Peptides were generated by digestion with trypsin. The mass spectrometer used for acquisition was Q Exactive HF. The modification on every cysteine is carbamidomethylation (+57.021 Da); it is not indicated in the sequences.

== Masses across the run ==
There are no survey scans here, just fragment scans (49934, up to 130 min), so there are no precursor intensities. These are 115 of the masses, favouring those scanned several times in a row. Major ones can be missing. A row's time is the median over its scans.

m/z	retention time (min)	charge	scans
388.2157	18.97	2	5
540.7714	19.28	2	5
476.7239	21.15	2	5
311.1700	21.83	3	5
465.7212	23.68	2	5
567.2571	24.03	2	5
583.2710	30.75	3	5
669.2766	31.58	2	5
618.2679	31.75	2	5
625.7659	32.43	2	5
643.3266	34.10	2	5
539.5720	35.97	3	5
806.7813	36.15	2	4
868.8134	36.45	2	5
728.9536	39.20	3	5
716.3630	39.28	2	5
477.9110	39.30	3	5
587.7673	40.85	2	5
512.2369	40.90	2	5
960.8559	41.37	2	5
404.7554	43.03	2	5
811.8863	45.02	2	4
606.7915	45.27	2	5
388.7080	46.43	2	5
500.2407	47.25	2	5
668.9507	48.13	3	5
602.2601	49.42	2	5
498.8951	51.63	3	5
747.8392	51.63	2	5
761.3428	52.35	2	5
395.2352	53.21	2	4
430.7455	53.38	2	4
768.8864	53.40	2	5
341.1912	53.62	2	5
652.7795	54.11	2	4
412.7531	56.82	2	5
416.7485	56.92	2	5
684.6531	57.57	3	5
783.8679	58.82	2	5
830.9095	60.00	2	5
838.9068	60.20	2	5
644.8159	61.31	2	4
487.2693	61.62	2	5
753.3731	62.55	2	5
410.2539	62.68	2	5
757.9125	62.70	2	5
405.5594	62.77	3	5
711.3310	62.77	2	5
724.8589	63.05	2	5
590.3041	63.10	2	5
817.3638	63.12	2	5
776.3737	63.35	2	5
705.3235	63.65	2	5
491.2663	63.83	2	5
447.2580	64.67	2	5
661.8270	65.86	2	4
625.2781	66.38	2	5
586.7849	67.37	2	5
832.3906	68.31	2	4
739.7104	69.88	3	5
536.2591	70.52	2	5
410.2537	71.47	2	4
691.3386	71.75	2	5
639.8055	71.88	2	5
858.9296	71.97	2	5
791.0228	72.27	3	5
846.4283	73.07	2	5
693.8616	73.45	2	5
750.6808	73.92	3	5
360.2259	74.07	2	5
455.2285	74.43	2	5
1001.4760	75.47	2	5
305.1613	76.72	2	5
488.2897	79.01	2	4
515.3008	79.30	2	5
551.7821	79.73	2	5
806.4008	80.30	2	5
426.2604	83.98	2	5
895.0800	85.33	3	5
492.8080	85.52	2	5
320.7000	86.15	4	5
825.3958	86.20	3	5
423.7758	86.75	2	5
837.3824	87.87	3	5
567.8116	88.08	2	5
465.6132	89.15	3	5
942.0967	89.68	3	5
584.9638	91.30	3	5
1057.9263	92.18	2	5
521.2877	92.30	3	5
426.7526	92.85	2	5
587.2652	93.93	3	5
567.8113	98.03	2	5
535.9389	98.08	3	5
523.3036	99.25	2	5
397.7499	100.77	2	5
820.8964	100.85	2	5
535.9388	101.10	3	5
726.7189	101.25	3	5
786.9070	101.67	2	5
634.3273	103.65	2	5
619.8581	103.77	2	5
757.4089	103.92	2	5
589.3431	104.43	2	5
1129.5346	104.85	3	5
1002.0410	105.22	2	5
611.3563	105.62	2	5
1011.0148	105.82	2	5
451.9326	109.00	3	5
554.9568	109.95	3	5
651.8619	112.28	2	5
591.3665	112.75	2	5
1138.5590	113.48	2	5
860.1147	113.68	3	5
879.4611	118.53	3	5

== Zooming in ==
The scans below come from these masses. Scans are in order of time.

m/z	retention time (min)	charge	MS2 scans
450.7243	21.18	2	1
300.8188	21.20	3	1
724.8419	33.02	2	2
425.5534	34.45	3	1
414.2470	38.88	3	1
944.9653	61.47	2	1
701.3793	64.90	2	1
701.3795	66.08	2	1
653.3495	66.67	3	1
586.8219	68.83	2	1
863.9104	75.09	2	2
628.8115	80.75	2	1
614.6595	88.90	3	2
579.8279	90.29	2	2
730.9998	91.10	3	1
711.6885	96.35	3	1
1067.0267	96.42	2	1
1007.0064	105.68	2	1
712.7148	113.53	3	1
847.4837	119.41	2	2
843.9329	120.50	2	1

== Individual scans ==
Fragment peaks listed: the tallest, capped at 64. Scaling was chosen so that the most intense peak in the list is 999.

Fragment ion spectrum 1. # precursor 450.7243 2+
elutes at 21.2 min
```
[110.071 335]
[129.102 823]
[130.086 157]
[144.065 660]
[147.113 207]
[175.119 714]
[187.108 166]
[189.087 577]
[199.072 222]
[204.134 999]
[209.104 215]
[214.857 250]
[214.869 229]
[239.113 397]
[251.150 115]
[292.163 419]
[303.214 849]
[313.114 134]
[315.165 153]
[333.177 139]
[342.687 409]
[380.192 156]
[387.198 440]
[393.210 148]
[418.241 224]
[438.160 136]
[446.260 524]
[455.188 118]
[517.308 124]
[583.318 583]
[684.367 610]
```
Matched peaks: immonium H = 110.071; y1-H2O = 129.102; y1-NH3 = 130.086; y1 = 147.113; y2-NH3 = 187.108; a2 = 189.087; b2-H2O = 199.072; y2 = 204.134; internal TH = 239.113; internal HL = 251.150; y5++ = 292.163; y3-H2O = 315.165; y3 = 333.177; y6++ = 342.687; internal HLE = 380.192; y7++ = 393.210; y4 = 446.260; b4 = 455.188; y5 = 583.318; y6 = 684.367
Best match: DTTHLEGK
Certainty: 0.99

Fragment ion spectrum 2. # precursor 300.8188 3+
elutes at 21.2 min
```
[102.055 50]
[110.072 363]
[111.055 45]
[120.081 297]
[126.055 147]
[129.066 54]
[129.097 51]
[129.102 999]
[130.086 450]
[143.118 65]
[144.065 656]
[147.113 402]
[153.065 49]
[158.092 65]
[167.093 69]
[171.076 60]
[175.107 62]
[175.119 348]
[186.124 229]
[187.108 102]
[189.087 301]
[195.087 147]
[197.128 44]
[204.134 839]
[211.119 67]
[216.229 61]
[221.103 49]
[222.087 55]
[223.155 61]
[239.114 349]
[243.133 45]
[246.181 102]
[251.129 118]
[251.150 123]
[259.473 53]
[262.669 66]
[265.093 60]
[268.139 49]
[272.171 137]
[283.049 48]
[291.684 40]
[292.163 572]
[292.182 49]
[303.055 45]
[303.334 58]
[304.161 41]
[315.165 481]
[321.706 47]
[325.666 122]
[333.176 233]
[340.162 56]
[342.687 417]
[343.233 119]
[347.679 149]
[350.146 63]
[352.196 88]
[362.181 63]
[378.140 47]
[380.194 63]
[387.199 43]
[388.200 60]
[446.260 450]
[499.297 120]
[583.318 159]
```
The same neutral mass as scan 1, at another charge and at about the same time. Recurring here: scan 1's y1, y2, y3, y4, y5, y5++ and y6++.
Matched peaks: immonium E = 102.055; immonium H = 110.072; y1-H2O = 129.102; y1-NH3 = 130.086; y1 = 147.113; y3++ = 167.093; y2-H2O = 186.124; y2-NH3 = 187.108; a2 = 189.087; y2 = 204.134; internal TH-CO = 211.119; internal TH-H2O = 221.103; internal HL-CO = 223.155; internal TH = 239.114; internal LE = 243.133; internal HL = 251.150; y5++ = 292.163; y3-H2O = 315.165; y3 = 333.176; internal TTH = 340.162; y6++ = 342.687; internal THL = 352.196; internal HLE-H2O = 362.181; internal HLE = 380.194; y4 = 446.260; y5 = 583.318
Best match: DTTHLEGK
Certainty: 0.99

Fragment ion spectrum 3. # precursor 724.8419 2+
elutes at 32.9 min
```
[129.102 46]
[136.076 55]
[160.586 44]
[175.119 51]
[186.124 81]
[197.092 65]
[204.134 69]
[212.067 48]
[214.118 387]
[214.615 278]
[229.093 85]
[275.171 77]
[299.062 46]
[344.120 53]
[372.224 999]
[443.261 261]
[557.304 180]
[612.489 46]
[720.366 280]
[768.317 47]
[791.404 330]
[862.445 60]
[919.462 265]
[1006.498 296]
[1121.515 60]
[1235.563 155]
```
Matched peaks: y1-H2O = 129.102; immonium Y = 136.076; a2 = 186.124; b2-NH3 = 197.092; y2 = 204.134; b2 = 214.118; internal NN = 229.093; y3 = 275.171; internal NND = 344.120; y4 = 372.224; y5 = 443.261; y6 = 557.304; y7 = 720.366; y8 = 791.404; y9 = 862.445; y10 = 919.462; y11 = 1006.498; y12 = 1121.515; y13 = 1235.563
Best match: VNNDSGAAYNAPAGK
Certainty: 0.99

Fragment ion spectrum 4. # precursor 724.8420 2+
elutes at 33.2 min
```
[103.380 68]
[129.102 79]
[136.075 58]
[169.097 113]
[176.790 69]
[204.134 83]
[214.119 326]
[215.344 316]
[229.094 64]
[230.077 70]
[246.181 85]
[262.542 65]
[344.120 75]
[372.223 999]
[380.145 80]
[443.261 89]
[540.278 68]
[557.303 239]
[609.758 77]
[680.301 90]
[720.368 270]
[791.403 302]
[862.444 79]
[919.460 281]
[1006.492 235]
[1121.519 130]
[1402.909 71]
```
Same precursor as scan 3 and at about the same time. Recurring here: that scan's y5, y6, y7, y8, y9, y10, y11 and y12.
Matched peaks: y1-H2O = 129.102; immonium Y = 136.075; internal AP = 169.097; y2 = 204.134; b2 = 214.119; internal NN = 229.094; internal ND = 230.077; internal NND = 344.120; y4 = 372.223; y5 = 443.261; y6-NH3 = 540.278; y6 = 557.303; y7 = 720.368; y8 = 791.403; y9 = 862.444; y10 = 919.460; y11 = 1006.492; y12 = 1121.519
Best match: VNNDSGAAYNAPAGK
Certainty: 0.99

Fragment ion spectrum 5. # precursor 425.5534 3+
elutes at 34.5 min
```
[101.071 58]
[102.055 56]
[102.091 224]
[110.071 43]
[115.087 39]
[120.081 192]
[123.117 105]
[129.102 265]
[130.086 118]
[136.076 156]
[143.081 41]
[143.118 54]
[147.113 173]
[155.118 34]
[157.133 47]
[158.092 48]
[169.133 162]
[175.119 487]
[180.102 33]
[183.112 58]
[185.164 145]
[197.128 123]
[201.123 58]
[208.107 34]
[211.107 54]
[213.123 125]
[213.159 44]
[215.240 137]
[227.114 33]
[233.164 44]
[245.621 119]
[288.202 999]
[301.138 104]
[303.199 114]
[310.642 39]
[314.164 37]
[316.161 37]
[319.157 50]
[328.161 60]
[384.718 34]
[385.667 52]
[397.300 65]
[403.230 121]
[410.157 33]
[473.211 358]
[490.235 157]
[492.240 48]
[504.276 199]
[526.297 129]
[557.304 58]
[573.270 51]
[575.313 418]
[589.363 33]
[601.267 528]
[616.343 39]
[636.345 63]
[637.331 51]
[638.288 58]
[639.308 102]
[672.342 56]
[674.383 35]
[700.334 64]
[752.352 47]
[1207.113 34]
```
Matched peaks: immonium Q = 101.071; y1-NH3 = 158.092; y1 = 175.119; b2-NH3 = 227.114; y2 = 288.202; b5++ = 301.138; y3 = 403.230; b4 = 473.211; y4 = 504.276; y5-H2O = 557.304; a5 = 573.270; y5 = 575.313; b5 = 601.267; a6 = 672.342; y6 = 674.383; b6 = 700.334
Best match: SRNDQVATDIR
Certainty: 0.99

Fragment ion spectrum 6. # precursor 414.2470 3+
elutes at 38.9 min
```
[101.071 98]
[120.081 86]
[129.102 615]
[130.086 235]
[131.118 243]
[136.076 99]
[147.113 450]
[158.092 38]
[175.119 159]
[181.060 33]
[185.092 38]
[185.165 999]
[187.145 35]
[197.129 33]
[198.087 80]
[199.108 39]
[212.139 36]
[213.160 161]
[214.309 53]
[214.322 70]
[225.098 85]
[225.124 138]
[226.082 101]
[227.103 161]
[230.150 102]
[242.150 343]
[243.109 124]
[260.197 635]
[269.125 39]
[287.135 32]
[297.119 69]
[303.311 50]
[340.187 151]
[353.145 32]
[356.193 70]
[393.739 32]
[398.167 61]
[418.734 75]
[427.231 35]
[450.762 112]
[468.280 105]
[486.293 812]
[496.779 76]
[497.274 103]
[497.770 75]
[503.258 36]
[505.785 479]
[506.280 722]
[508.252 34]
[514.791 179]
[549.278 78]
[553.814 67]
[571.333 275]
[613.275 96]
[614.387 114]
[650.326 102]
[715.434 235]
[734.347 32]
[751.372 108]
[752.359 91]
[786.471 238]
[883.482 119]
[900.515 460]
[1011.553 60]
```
Matched peaks: immonium Q = 101.071; y1-H2O = 129.102; y1-NH3 = 130.086; y1 = 147.113; a2 = 185.165; internal PE-CO = 199.108; internal TK-H2O = 212.139; b2 = 213.160; internal PE = 227.103; internal TK = 230.150; internal LQ = 242.150; internal QN = 243.109; y2 = 260.197; internal NAT-H2O = 269.125; internal NAT = 287.135; internal PEI = 340.187; internal LQN = 356.193; y7++ = 393.739; internal LQNA = 427.231; y8++ = 450.762; y4-H2O = 468.280; y4 = 486.293; y9-H2O++ = 505.785; y9-NH3++ = 506.280; y9++ = 514.791; y10++ = 571.333; y5 = 614.387; y6 = 715.434; y7 = 786.471; y8-NH3 = 883.482; y8 = 900.515; y9-NH3 = 1011.553
Best match: VLQNATKPEIK
Certainty: 0.99

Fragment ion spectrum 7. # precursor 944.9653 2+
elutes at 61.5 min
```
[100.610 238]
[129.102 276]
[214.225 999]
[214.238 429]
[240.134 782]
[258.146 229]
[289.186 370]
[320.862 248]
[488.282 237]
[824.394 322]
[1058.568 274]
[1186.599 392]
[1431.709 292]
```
Matched peaks: y1-H2O = 129.102; b3-H2O = 240.134; b3 = 258.146; y3 = 289.186; y5 = 488.282; y11 = 1186.599; y14 = 1431.709
Best match: ASVAESSAELEQAQAQAAK
Certainty: 0.90

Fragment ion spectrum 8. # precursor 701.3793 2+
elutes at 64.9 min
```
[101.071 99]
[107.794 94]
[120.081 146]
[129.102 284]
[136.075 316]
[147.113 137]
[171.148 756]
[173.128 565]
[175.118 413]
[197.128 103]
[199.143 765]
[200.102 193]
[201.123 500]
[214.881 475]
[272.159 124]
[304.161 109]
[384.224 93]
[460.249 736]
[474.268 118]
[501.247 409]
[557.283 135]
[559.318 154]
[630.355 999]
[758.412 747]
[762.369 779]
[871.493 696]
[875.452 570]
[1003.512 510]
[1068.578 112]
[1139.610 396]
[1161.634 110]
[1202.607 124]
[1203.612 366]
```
Matched peaks: immonium Q = 101.071; a2 = 171.148; y1 = 175.118; b2 = 199.143; internal QA = 200.102; y2 = 304.161; b4 = 384.224; y4 = 460.249; y5 = 559.318; y6 = 630.355; y7 = 758.412; y8 = 871.493; y10-CH4SO = 1068.578; y11-CH4SO = 1139.610; y11 = 1203.612
Best match: VVANM[Oxidation]LQAVGVER
Certainty: 0.99

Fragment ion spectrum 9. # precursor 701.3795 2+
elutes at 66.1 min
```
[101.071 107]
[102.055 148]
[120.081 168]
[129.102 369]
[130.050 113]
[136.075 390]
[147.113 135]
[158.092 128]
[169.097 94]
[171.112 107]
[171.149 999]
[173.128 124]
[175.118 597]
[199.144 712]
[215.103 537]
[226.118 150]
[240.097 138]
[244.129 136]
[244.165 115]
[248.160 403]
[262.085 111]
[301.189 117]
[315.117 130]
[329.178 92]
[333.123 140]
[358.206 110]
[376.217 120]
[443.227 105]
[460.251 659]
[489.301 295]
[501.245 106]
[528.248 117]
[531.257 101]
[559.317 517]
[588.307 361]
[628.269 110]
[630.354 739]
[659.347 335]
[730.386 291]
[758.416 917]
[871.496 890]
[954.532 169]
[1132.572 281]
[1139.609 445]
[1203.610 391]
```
Same precursor as scan 8. Recurring here: scan 8's b2, y1, y4, y5, y6, y7, y8 and y11.
Matched peaks: immonium Q = 101.071; immonium E = 102.055; y1-NH3 = 158.092; internal VA = 171.112; a2 = 171.149; y1 = 175.118; b2 = 199.144; internal NM[Oxidation] = 262.085; internal ANM[Oxidation] = 333.123; y4-NH3 = 443.227; y4 = 460.251; b5 = 531.257; y5 = 559.317; y6 = 630.354; y7 = 758.416; y8 = 871.496; y9-CH4SO = 954.532; y10 = 1132.572; y11-CH4SO = 1139.609; y11 = 1203.610
Best match: VVANM[Oxidation]LQAVGVER
Certainty: 0.99

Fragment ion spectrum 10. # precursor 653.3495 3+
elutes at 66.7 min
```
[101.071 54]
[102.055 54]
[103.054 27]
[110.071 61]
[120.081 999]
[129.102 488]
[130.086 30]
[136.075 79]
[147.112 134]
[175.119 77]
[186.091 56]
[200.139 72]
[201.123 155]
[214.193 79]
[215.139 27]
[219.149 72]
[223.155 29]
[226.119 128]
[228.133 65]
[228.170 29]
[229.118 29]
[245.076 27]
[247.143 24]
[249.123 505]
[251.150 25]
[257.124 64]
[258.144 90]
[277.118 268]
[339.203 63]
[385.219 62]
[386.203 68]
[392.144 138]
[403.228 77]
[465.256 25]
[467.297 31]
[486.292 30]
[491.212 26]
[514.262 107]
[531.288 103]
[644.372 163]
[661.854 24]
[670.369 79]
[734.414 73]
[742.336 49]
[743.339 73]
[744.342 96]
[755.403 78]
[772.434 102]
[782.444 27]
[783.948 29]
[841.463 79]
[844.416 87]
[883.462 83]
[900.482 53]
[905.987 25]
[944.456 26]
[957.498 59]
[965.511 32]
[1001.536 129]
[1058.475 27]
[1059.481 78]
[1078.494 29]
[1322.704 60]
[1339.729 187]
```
Matched peaks: immonium Q = 101.071; immonium E = 102.055; immonium F = 120.081; y1-H2O = 129.102; y1-NH3 = 130.086; y1 = 147.112; internal IT = 215.139; internal PQ = 226.119; internal VK = 228.170; internal ED = 245.076; a2 = 249.123; internal QQ = 257.124; y2-NH3 = 258.144; b2 = 277.118; internal PQI = 339.203; y3-H2O = 385.219; y3-NH3 = 386.203; b3 = 392.144; y3 = 403.228; internal KPQI = 467.297; b4 = 491.212; y4-NH3 = 514.262; y4 = 531.288; y5 = 644.372; y11-NH3++ = 661.854; y11++ = 670.369; y12++ = 734.414; y6-NH3 = 755.403; y6 = 772.434; y13++ = 783.948; y14++ = 841.463; b7 = 844.416; y7-NH3 = 883.462; y7 = 900.482; y15++ = 905.987; b8 = 957.498; y8 = 1001.536; y11-NH3 = 1322.704; y11 = 1339.729
Best match: FEDVKPQITQQLQQQK
Certainty: 0.99

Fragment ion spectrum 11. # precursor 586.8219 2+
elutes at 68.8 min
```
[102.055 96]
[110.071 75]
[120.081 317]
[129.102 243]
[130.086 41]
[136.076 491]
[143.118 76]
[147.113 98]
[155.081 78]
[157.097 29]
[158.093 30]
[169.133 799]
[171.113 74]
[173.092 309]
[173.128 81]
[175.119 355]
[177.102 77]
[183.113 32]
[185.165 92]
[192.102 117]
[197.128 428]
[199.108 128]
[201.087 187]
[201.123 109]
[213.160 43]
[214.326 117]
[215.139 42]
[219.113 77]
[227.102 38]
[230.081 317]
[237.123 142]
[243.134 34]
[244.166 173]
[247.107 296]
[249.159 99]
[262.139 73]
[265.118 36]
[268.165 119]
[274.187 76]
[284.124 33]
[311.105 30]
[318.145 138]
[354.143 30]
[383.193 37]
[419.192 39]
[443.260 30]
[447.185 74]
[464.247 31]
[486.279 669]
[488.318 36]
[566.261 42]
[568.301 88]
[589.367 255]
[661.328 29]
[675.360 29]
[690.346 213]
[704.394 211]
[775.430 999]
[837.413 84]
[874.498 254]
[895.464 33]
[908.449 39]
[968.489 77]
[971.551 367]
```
Matched peaks: immonium E = 102.055; y1-NH3 = 158.093; a2 = 173.092; y1 = 175.119; b2 = 201.087; internal PVA = 268.165; internal PVAD = 383.193; y9++ = 486.279; y4 = 488.318; y5 = 589.367; y6 = 704.394; y7 = 775.430; y8 = 874.498; y9 = 971.551
Best match: AEPVADTSLLR isolated at M+1
Certainty: 0.99

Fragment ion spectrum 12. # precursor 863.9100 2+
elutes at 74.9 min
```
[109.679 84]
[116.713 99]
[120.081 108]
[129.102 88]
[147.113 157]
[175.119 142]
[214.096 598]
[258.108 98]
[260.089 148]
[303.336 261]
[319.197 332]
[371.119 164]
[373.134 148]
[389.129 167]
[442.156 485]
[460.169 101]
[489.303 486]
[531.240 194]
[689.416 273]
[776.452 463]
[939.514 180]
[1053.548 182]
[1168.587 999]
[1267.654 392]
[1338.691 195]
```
Matched peaks: y1-H2O = 129.102; y1 = 147.113; internal GEA = 258.108; b3 = 260.089; y3 = 319.197; b4-H2O = 371.119; internal N[Deamidated]GEA = 373.134; b4 = 389.129; b5-H2O = 442.156; b5 = 460.169; y5 = 489.303; y7 = 689.416; y8 = 776.452; y9 = 939.514; y10 = 1053.548; y11 = 1168.587; y12 = 1267.654; y13 = 1338.691
Best match: SN[Deamidated]GEAVDNYSSLGLTAK
Certainty: 0.95

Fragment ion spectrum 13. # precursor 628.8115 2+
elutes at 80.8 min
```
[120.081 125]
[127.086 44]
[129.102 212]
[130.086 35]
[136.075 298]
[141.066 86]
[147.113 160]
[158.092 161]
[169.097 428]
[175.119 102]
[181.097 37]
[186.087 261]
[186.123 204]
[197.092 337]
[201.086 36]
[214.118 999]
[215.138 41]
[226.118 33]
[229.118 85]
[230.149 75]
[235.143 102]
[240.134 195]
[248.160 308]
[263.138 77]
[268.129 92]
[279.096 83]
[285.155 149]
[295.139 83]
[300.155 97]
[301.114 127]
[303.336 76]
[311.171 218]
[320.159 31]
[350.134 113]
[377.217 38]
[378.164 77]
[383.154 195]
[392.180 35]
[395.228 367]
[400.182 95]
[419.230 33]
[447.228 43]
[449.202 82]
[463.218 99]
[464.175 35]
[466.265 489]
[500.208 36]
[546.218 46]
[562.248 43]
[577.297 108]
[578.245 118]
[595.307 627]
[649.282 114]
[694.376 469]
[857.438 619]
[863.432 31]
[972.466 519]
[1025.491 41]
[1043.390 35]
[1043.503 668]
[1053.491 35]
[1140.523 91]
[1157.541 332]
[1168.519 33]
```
Matched peaks: immonium F = 120.081; y1-H2O = 129.102; y1-NH3 = 130.086; immonium Y = 136.075; y1 = 147.113; internal NA-CO = 158.092; internal NA = 186.087; a2 = 186.123; b2-NH3 = 197.092; internal EA = 201.086; b2 = 214.118; internal VE = 229.118; y2-H2O = 230.149; internal YV-CO = 235.143; y2 = 248.160; internal YV = 263.138; b3-NH3 = 268.129; internal DY = 279.096; b3 = 285.155; internal VEA = 300.155; internal NAD = 301.114; internal AFT = 320.159; internal ADY = 350.134; y3-H2O = 377.217; internal DYV = 378.164; b4-NH3 = 383.154; internal YVE = 392.180; y3 = 395.228; b4 = 400.182; internal ADYV = 449.202; internal YVEA = 463.218; internal NADY = 464.175; y4 = 466.265; b5-NH3 = 546.218; y5-H2O = 577.297; y5 = 595.307; y6 = 694.376; y7 = 857.438; y8 = 972.466; y9-H2O = 1025.491; y9 = 1043.503; y10-NH3 = 1140.523; y10 = 1157.541
Best match: VNADYVEAFTK
Certainty: 0.99

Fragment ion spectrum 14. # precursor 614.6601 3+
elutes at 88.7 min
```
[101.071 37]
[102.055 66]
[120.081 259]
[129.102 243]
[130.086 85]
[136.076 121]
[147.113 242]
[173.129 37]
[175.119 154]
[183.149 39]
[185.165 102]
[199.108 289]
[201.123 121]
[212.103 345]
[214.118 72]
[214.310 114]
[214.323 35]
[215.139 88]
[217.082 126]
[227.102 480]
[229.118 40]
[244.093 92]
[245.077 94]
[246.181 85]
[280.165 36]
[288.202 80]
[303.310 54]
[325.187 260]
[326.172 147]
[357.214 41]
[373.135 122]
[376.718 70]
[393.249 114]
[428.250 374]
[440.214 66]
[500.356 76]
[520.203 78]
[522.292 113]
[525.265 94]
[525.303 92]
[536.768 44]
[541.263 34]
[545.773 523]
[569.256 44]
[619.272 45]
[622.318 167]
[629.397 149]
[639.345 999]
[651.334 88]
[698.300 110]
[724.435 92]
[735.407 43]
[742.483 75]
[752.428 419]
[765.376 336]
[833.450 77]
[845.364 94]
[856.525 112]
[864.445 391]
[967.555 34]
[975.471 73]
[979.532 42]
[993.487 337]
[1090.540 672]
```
Matched peaks: immonium E = 102.055; immonium F = 120.081; y1-H2O = 129.102; y1-NH3 = 130.086; y1 = 147.113; internal PE-CO = 199.108; internal VE-CO = 201.123; internal PN = 212.103; internal VN = 214.118; internal PE = 227.102; internal VE = 229.118; internal NE = 244.093; y2 = 246.181; internal PNL = 325.187; y5++ = 326.172; b3 = 357.214; internal NEE = 373.135; b7++ = 376.718; y3 = 393.249; b4 = 428.250; internal PEVN = 440.214; internal NEEF = 520.203; y4 = 522.292; b5 = 525.303; y9-H2O++ = 536.768; y9++ = 545.773; internal PEVNE = 569.256; b6-NH3 = 622.318; b6 = 639.345; y5 = 651.334; internal PEVNEE = 698.300; a7 = 724.435; b7-NH3 = 735.407; b7 = 752.428; y6 = 765.376; y7 = 864.445; y8-H2O = 975.471; y8 = 993.487; y9 = 1090.540
Best match: KVEAPNLPEVNEEFVK
Certainty: 0.99

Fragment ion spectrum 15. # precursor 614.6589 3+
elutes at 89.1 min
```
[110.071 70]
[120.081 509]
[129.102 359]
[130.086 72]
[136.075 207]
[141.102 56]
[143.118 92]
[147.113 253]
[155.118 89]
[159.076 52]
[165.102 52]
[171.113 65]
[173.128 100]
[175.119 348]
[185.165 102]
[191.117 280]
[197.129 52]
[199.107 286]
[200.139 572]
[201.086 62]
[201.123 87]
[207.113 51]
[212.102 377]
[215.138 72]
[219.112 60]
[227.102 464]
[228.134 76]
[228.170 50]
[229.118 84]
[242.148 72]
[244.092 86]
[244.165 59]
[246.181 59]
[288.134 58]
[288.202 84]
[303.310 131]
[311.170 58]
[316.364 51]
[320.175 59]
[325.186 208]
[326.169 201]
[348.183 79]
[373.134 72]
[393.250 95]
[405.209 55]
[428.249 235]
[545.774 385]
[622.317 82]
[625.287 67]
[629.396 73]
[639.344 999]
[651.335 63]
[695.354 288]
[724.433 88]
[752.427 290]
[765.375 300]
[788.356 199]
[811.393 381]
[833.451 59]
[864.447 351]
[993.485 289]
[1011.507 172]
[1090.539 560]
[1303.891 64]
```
Same precursor as scan 14 and at about the same time. Recurring here: scan 14's y3, y5, y5++, y6, y7, y8, y9 and y9++.
Matched peaks: immonium F = 120.081; y1-H2O = 129.102; y1-NH3 = 130.086; y1 = 147.113; y3++ = 197.129; internal PE-CO = 199.107; internal NL-CO = 200.139; internal EA = 201.086; internal VE-CO = 201.123; internal PN = 212.102; internal PE = 227.102; internal NL = 228.134; b2 = 228.170; internal VE = 229.118; internal NE = 244.092; y2 = 246.181; b6-H2O++ = 311.170; b6++ = 320.175; internal PNL = 325.186; y5++ = 326.169; internal NEE = 373.134; y3 = 393.250; b4 = 428.249; y9++ = 545.774; b6-NH3 = 622.317; b6 = 639.344; y5 = 651.335; a7 = 724.433; b7 = 752.427; y6 = 765.375; y7 = 864.447; y8 = 993.485; y9 = 1090.539
Best match: KVEAPNLPEVNEEFVK
Certainty: 0.99

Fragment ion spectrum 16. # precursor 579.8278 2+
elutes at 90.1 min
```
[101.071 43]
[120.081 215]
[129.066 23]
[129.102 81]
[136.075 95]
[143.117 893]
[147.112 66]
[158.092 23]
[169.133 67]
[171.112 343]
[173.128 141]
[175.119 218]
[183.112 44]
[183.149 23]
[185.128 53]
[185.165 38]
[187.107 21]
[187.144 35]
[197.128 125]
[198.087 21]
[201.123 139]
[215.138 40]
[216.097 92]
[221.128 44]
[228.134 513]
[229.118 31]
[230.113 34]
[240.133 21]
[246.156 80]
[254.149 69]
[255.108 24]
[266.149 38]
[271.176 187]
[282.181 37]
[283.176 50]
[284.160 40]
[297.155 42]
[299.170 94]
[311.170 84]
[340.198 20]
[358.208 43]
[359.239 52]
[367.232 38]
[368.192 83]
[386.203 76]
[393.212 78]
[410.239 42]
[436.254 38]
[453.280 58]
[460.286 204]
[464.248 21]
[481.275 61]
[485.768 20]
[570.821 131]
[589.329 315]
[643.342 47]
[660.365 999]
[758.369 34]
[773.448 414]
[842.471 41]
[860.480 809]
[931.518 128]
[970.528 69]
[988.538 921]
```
Matched peaks: internal GA-CO = 101.071; internal GA = 129.066; a2 = 143.117; y1-NH3 = 158.092; b2 = 171.112; internal SI-CO = 173.128; y1 = 175.119; internal SI-H2O = 183.112; internal IA = 185.128; internal TL-CO = 187.144; internal TL-H2O = 197.128; internal GAS-H2O = 198.087; internal SI = 201.123; internal TL = 215.138; internal GAS = 216.097; b3 = 228.134; y2 = 246.156; a4 = 271.176; b4 = 299.170; a5 = 358.208; y3 = 359.239; b5-H2O = 368.192; b5 = 386.203; y4 = 460.286; b6-H2O = 481.275; y10-H2O++ = 485.768; precursor-H2O++ = 570.821; y5 = 589.329; y6-NH3 = 643.342; y6 = 660.365; y7 = 773.448; y8-H2O = 842.471; y8 = 860.480; y9 = 931.518; y10-H2O = 970.528; y10 = 988.538
Best match: GIGASIAETLAR
Certainty: 0.99

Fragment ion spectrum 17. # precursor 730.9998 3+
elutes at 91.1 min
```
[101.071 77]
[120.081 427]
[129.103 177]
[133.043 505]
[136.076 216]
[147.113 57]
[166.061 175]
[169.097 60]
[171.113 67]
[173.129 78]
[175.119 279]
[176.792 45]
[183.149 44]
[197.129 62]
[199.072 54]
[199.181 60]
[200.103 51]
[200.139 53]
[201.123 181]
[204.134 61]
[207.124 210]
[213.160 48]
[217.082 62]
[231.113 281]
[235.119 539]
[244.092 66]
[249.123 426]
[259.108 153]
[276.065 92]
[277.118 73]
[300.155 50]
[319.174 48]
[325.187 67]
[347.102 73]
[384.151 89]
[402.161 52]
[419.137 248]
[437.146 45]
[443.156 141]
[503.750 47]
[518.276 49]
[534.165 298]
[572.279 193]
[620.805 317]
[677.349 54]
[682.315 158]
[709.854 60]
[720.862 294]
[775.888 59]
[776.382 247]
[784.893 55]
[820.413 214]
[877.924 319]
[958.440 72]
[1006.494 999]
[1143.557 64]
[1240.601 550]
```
Matched peaks: immonium Q = 101.071; immonium F = 120.081; immonium C(cam) = 133.043; internal SL-CO = 173.129; y1 = 175.119; internal SE-H2O = 199.072; internal AQ = 200.103; internal SL = 201.123; internal PH-CO = 207.124; internal SE = 217.082; internal PH = 235.119; a2 = 249.123; b2-H2O = 259.108; internal CD = 276.065; b2 = 277.118; y3 = 319.174; internal PNI = 325.187; internal CDA = 347.102; internal DAQS = 402.161; b3-H2O = 419.137; b3 = 437.146; y9++ = 503.750; b4-H2O = 534.165; y10++ = 572.279; y11++ = 620.805; y12++ = 677.349; y6 = 682.315; y13++ = 720.862; y14-H2O++ = 775.888; y14-NH3++ = 776.382; y14++ = 784.893; y15++ = 820.413; y16++ = 877.924; y9 = 1006.494; y10 = 1143.557; y11 = 1240.601
Best match: EFCDAQSLPHPNIFSESGR
Certainty: 0.99

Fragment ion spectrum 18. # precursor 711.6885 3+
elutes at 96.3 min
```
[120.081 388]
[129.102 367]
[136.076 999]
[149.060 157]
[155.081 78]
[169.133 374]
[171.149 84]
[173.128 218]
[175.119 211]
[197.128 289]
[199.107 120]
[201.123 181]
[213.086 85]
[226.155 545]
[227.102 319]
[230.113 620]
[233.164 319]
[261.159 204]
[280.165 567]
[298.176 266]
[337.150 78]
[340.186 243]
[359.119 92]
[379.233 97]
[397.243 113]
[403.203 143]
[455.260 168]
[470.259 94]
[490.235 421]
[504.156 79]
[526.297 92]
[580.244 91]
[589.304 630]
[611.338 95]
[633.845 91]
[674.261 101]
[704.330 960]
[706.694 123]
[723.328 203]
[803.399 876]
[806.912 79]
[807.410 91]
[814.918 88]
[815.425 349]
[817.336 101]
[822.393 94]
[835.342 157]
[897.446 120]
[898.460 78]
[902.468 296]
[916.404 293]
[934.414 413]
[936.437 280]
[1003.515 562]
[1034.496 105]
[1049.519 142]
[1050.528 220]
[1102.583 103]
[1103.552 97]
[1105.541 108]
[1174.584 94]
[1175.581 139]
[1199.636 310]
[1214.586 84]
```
Matched peaks: immonium F = 120.081; internal VP-CO = 169.133; internal VT-CO = 173.128; y1 = 175.119; internal VP = 197.128; internal VT = 201.123; a2 = 233.164; b2 = 261.159; internal PVT-H2O = 280.165; internal PVT = 298.176; internal DGDA = 359.119; internal VPVT = 397.243; y3 = 403.203; y4 = 490.235; y5 = 589.304; internal PVTVVD = 611.338; y6 = 704.330; y7 = 803.399; b8-H2O = 817.336; b8 = 835.342; y8 = 902.468; b9-H2O = 916.404; b9 = 934.414; y9 = 1003.515; y10 = 1102.583; y11 = 1199.636
Best match: LFTDDGDAVPVTVVDVSNNR
Certainty: 0.99

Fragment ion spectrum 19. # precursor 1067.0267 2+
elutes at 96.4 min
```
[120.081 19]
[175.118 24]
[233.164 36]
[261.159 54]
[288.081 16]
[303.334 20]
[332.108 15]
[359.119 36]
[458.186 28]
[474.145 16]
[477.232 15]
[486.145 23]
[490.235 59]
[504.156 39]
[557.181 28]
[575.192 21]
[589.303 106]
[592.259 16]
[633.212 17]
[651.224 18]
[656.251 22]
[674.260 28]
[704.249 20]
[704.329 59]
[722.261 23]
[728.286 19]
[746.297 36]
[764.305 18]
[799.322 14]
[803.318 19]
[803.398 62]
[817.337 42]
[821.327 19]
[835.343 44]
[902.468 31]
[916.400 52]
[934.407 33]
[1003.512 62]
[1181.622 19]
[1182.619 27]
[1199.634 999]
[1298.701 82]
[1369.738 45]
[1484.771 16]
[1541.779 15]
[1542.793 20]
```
The same neutral mass as scan 18, at another charge and at about the same time. Recurring here: that scan's y1, y4, y5, y6, y7, y8, y9 and y11.
Matched peaks: immonium F = 120.081; y1 = 175.118; a2 = 233.164; b2 = 261.159; internal DDG = 288.081; internal TDD = 332.108; internal DGDA = 359.119; b4 = 477.232; y4 = 490.235; y5 = 589.303; b5 = 592.259; y6 = 704.329; b7-H2O = 746.297; b7 = 764.305; y7 = 803.398; b8-H2O = 817.337; b8 = 835.343; y8 = 902.468; b9-H2O = 916.400; b9 = 934.407; y9 = 1003.512; y11-H2O = 1181.622; y11-H2O iso1 = 1182.619; y11 = 1199.634; y12 = 1298.701; y13 = 1369.738; y14 = 1484.771; y15 = 1541.779; y15 iso1 = 1542.793
Best match: LFTDDGDAVPVTVVDVSNNR
Certainty: 0.99

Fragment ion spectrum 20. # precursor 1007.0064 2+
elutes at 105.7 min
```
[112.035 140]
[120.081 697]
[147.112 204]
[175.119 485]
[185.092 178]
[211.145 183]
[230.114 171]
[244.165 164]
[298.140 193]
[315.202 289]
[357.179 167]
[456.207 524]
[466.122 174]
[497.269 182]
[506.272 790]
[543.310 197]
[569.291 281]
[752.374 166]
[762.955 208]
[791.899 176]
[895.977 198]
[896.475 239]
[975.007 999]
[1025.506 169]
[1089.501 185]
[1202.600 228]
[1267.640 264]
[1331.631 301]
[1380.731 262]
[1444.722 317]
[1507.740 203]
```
Matched peaks: immonium F = 120.081; y1 = 175.119; internal LP = 211.145; internal PEA = 298.140; b5 = 456.207; y4 = 506.272; b6 = 569.291; y8-CH4SO = 896.475; precursor-CH4SO++ = 975.007; y9 = 1089.501; y10 = 1202.600; y11-CH4SO = 1267.640; y11 = 1331.631; y12-CH4SO = 1380.731; y12 = 1444.722; b14 = 1507.740
Best match: TGPEAILELEHM[Oxidation]GLPFSR
Certainty: 0.90

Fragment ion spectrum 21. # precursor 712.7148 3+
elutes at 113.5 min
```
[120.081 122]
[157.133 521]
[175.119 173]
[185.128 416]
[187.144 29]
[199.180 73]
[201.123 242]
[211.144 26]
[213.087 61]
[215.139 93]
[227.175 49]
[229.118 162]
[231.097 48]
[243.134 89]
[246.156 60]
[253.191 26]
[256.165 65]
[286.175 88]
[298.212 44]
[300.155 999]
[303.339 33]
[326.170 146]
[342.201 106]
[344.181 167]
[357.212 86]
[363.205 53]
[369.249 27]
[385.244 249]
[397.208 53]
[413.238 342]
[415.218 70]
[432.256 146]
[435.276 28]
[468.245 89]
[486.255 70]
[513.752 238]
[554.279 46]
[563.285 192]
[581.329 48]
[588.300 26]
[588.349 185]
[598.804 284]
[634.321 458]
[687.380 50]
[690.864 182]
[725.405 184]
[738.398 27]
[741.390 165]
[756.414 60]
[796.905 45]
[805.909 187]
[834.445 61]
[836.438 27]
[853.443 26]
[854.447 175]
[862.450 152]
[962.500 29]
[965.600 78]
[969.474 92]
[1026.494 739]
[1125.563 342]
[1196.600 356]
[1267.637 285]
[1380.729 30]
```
Matched peaks: a2 = 157.133; y1 = 175.119; b2 = 185.128; internal TL-CO = 187.144; internal II-CO = 199.180; internal LD-CO = 201.123; internal ET-H2O = 213.087; internal TL = 215.139; internal II = 227.175; internal LD = 229.118; internal ET = 231.097; internal IE = 243.134; y2 = 246.156; internal LAA = 256.165; internal TLA = 286.175; b3 = 300.155; internal IET-H2O = 326.170; internal LDI = 342.201; internal IET = 344.181; internal TLAA = 357.212; y7++ = 363.205; a4 = 385.244; b4 = 413.238; internal ETLA = 415.218; y4 = 432.256; y10++ = 513.752; y11-H2O++ = 554.279; y11++ = 563.285; y6 = 588.349; y12++ = 598.804; y13++ = 634.321; y14++ = 690.864; y7 = 725.405; b7-H2O = 738.398; y15++ = 741.390; b7 = 756.414; y16-H2O++ = 796.905; y16++ = 805.909; y8-H2O = 836.438; y17-H2O++ = 853.443; y8 = 854.447; y17++ = 862.450; y9 = 969.474; y10 = 1026.494; y11 = 1125.563; y12 = 1196.600; y13 = 1267.637; y14 = 1380.729
Best match: ALDIIETLAAVGDEHGVSVAR
Certainty: 0.99

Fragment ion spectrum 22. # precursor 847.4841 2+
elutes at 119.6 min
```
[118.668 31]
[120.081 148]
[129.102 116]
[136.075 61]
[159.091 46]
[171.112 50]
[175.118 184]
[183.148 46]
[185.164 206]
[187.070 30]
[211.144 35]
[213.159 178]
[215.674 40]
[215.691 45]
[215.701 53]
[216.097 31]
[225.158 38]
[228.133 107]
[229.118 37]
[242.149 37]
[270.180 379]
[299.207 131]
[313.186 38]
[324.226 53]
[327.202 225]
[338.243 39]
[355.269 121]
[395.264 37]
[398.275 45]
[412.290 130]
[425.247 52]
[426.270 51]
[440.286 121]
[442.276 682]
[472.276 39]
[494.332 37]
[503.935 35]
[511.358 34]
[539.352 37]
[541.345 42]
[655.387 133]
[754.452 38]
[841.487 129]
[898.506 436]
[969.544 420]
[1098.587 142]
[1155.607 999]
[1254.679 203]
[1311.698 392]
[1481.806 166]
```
Matched peaks: no ion series assigned
Best match: unidentified

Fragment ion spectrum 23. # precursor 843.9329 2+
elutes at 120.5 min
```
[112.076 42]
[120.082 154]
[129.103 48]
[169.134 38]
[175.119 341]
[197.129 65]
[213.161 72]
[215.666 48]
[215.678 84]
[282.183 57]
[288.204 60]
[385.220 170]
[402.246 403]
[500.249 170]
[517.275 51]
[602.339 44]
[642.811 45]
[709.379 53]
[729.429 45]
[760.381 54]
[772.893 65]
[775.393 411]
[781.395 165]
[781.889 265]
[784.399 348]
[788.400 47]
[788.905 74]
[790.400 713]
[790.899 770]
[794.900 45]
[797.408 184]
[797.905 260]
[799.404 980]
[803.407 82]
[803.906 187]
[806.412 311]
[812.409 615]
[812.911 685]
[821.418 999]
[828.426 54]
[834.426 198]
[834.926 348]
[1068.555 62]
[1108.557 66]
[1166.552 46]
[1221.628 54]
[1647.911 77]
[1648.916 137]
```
Matched peaks: no ion series assigned
Best match: unidentified

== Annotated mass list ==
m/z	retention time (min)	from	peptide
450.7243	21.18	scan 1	DTTHLEGK
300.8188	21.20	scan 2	DTTHLEGK
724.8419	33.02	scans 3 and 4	VNNDSGAAYNAPAGK
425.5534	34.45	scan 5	SRNDQVATDIR
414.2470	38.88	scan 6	VLQNATKPEIK
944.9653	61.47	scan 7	ASVAESSAELEQAQAQAAK
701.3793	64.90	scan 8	VVANM[Oxidation]LQAVGVER
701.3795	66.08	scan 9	VVANM[Oxidation]LQAVGVER
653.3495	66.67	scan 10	FEDVKPQITQQLQQQK
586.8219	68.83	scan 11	AEPVADTSLLR isolated at M+1
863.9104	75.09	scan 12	SN[Deamidated]GEAVDNYSSLGLTAK
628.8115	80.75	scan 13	VNADYVEAFTK
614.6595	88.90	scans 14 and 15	KVEAPNLPEVNEEFVK
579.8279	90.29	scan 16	GIGASIAETLAR
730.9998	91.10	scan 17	EFCDAQSLPHPNIFSESGR
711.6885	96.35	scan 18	LFTDDGDAVPVTVVDVSNNR
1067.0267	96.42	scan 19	LFTDDGDAVPVTVVDVSNNR
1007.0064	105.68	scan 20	TGPEAILELEHM[Oxidation]GLPFSR
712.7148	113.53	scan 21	ALDIIETLAAVGDEHGVSVAR
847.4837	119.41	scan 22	unassigned
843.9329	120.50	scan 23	unassigned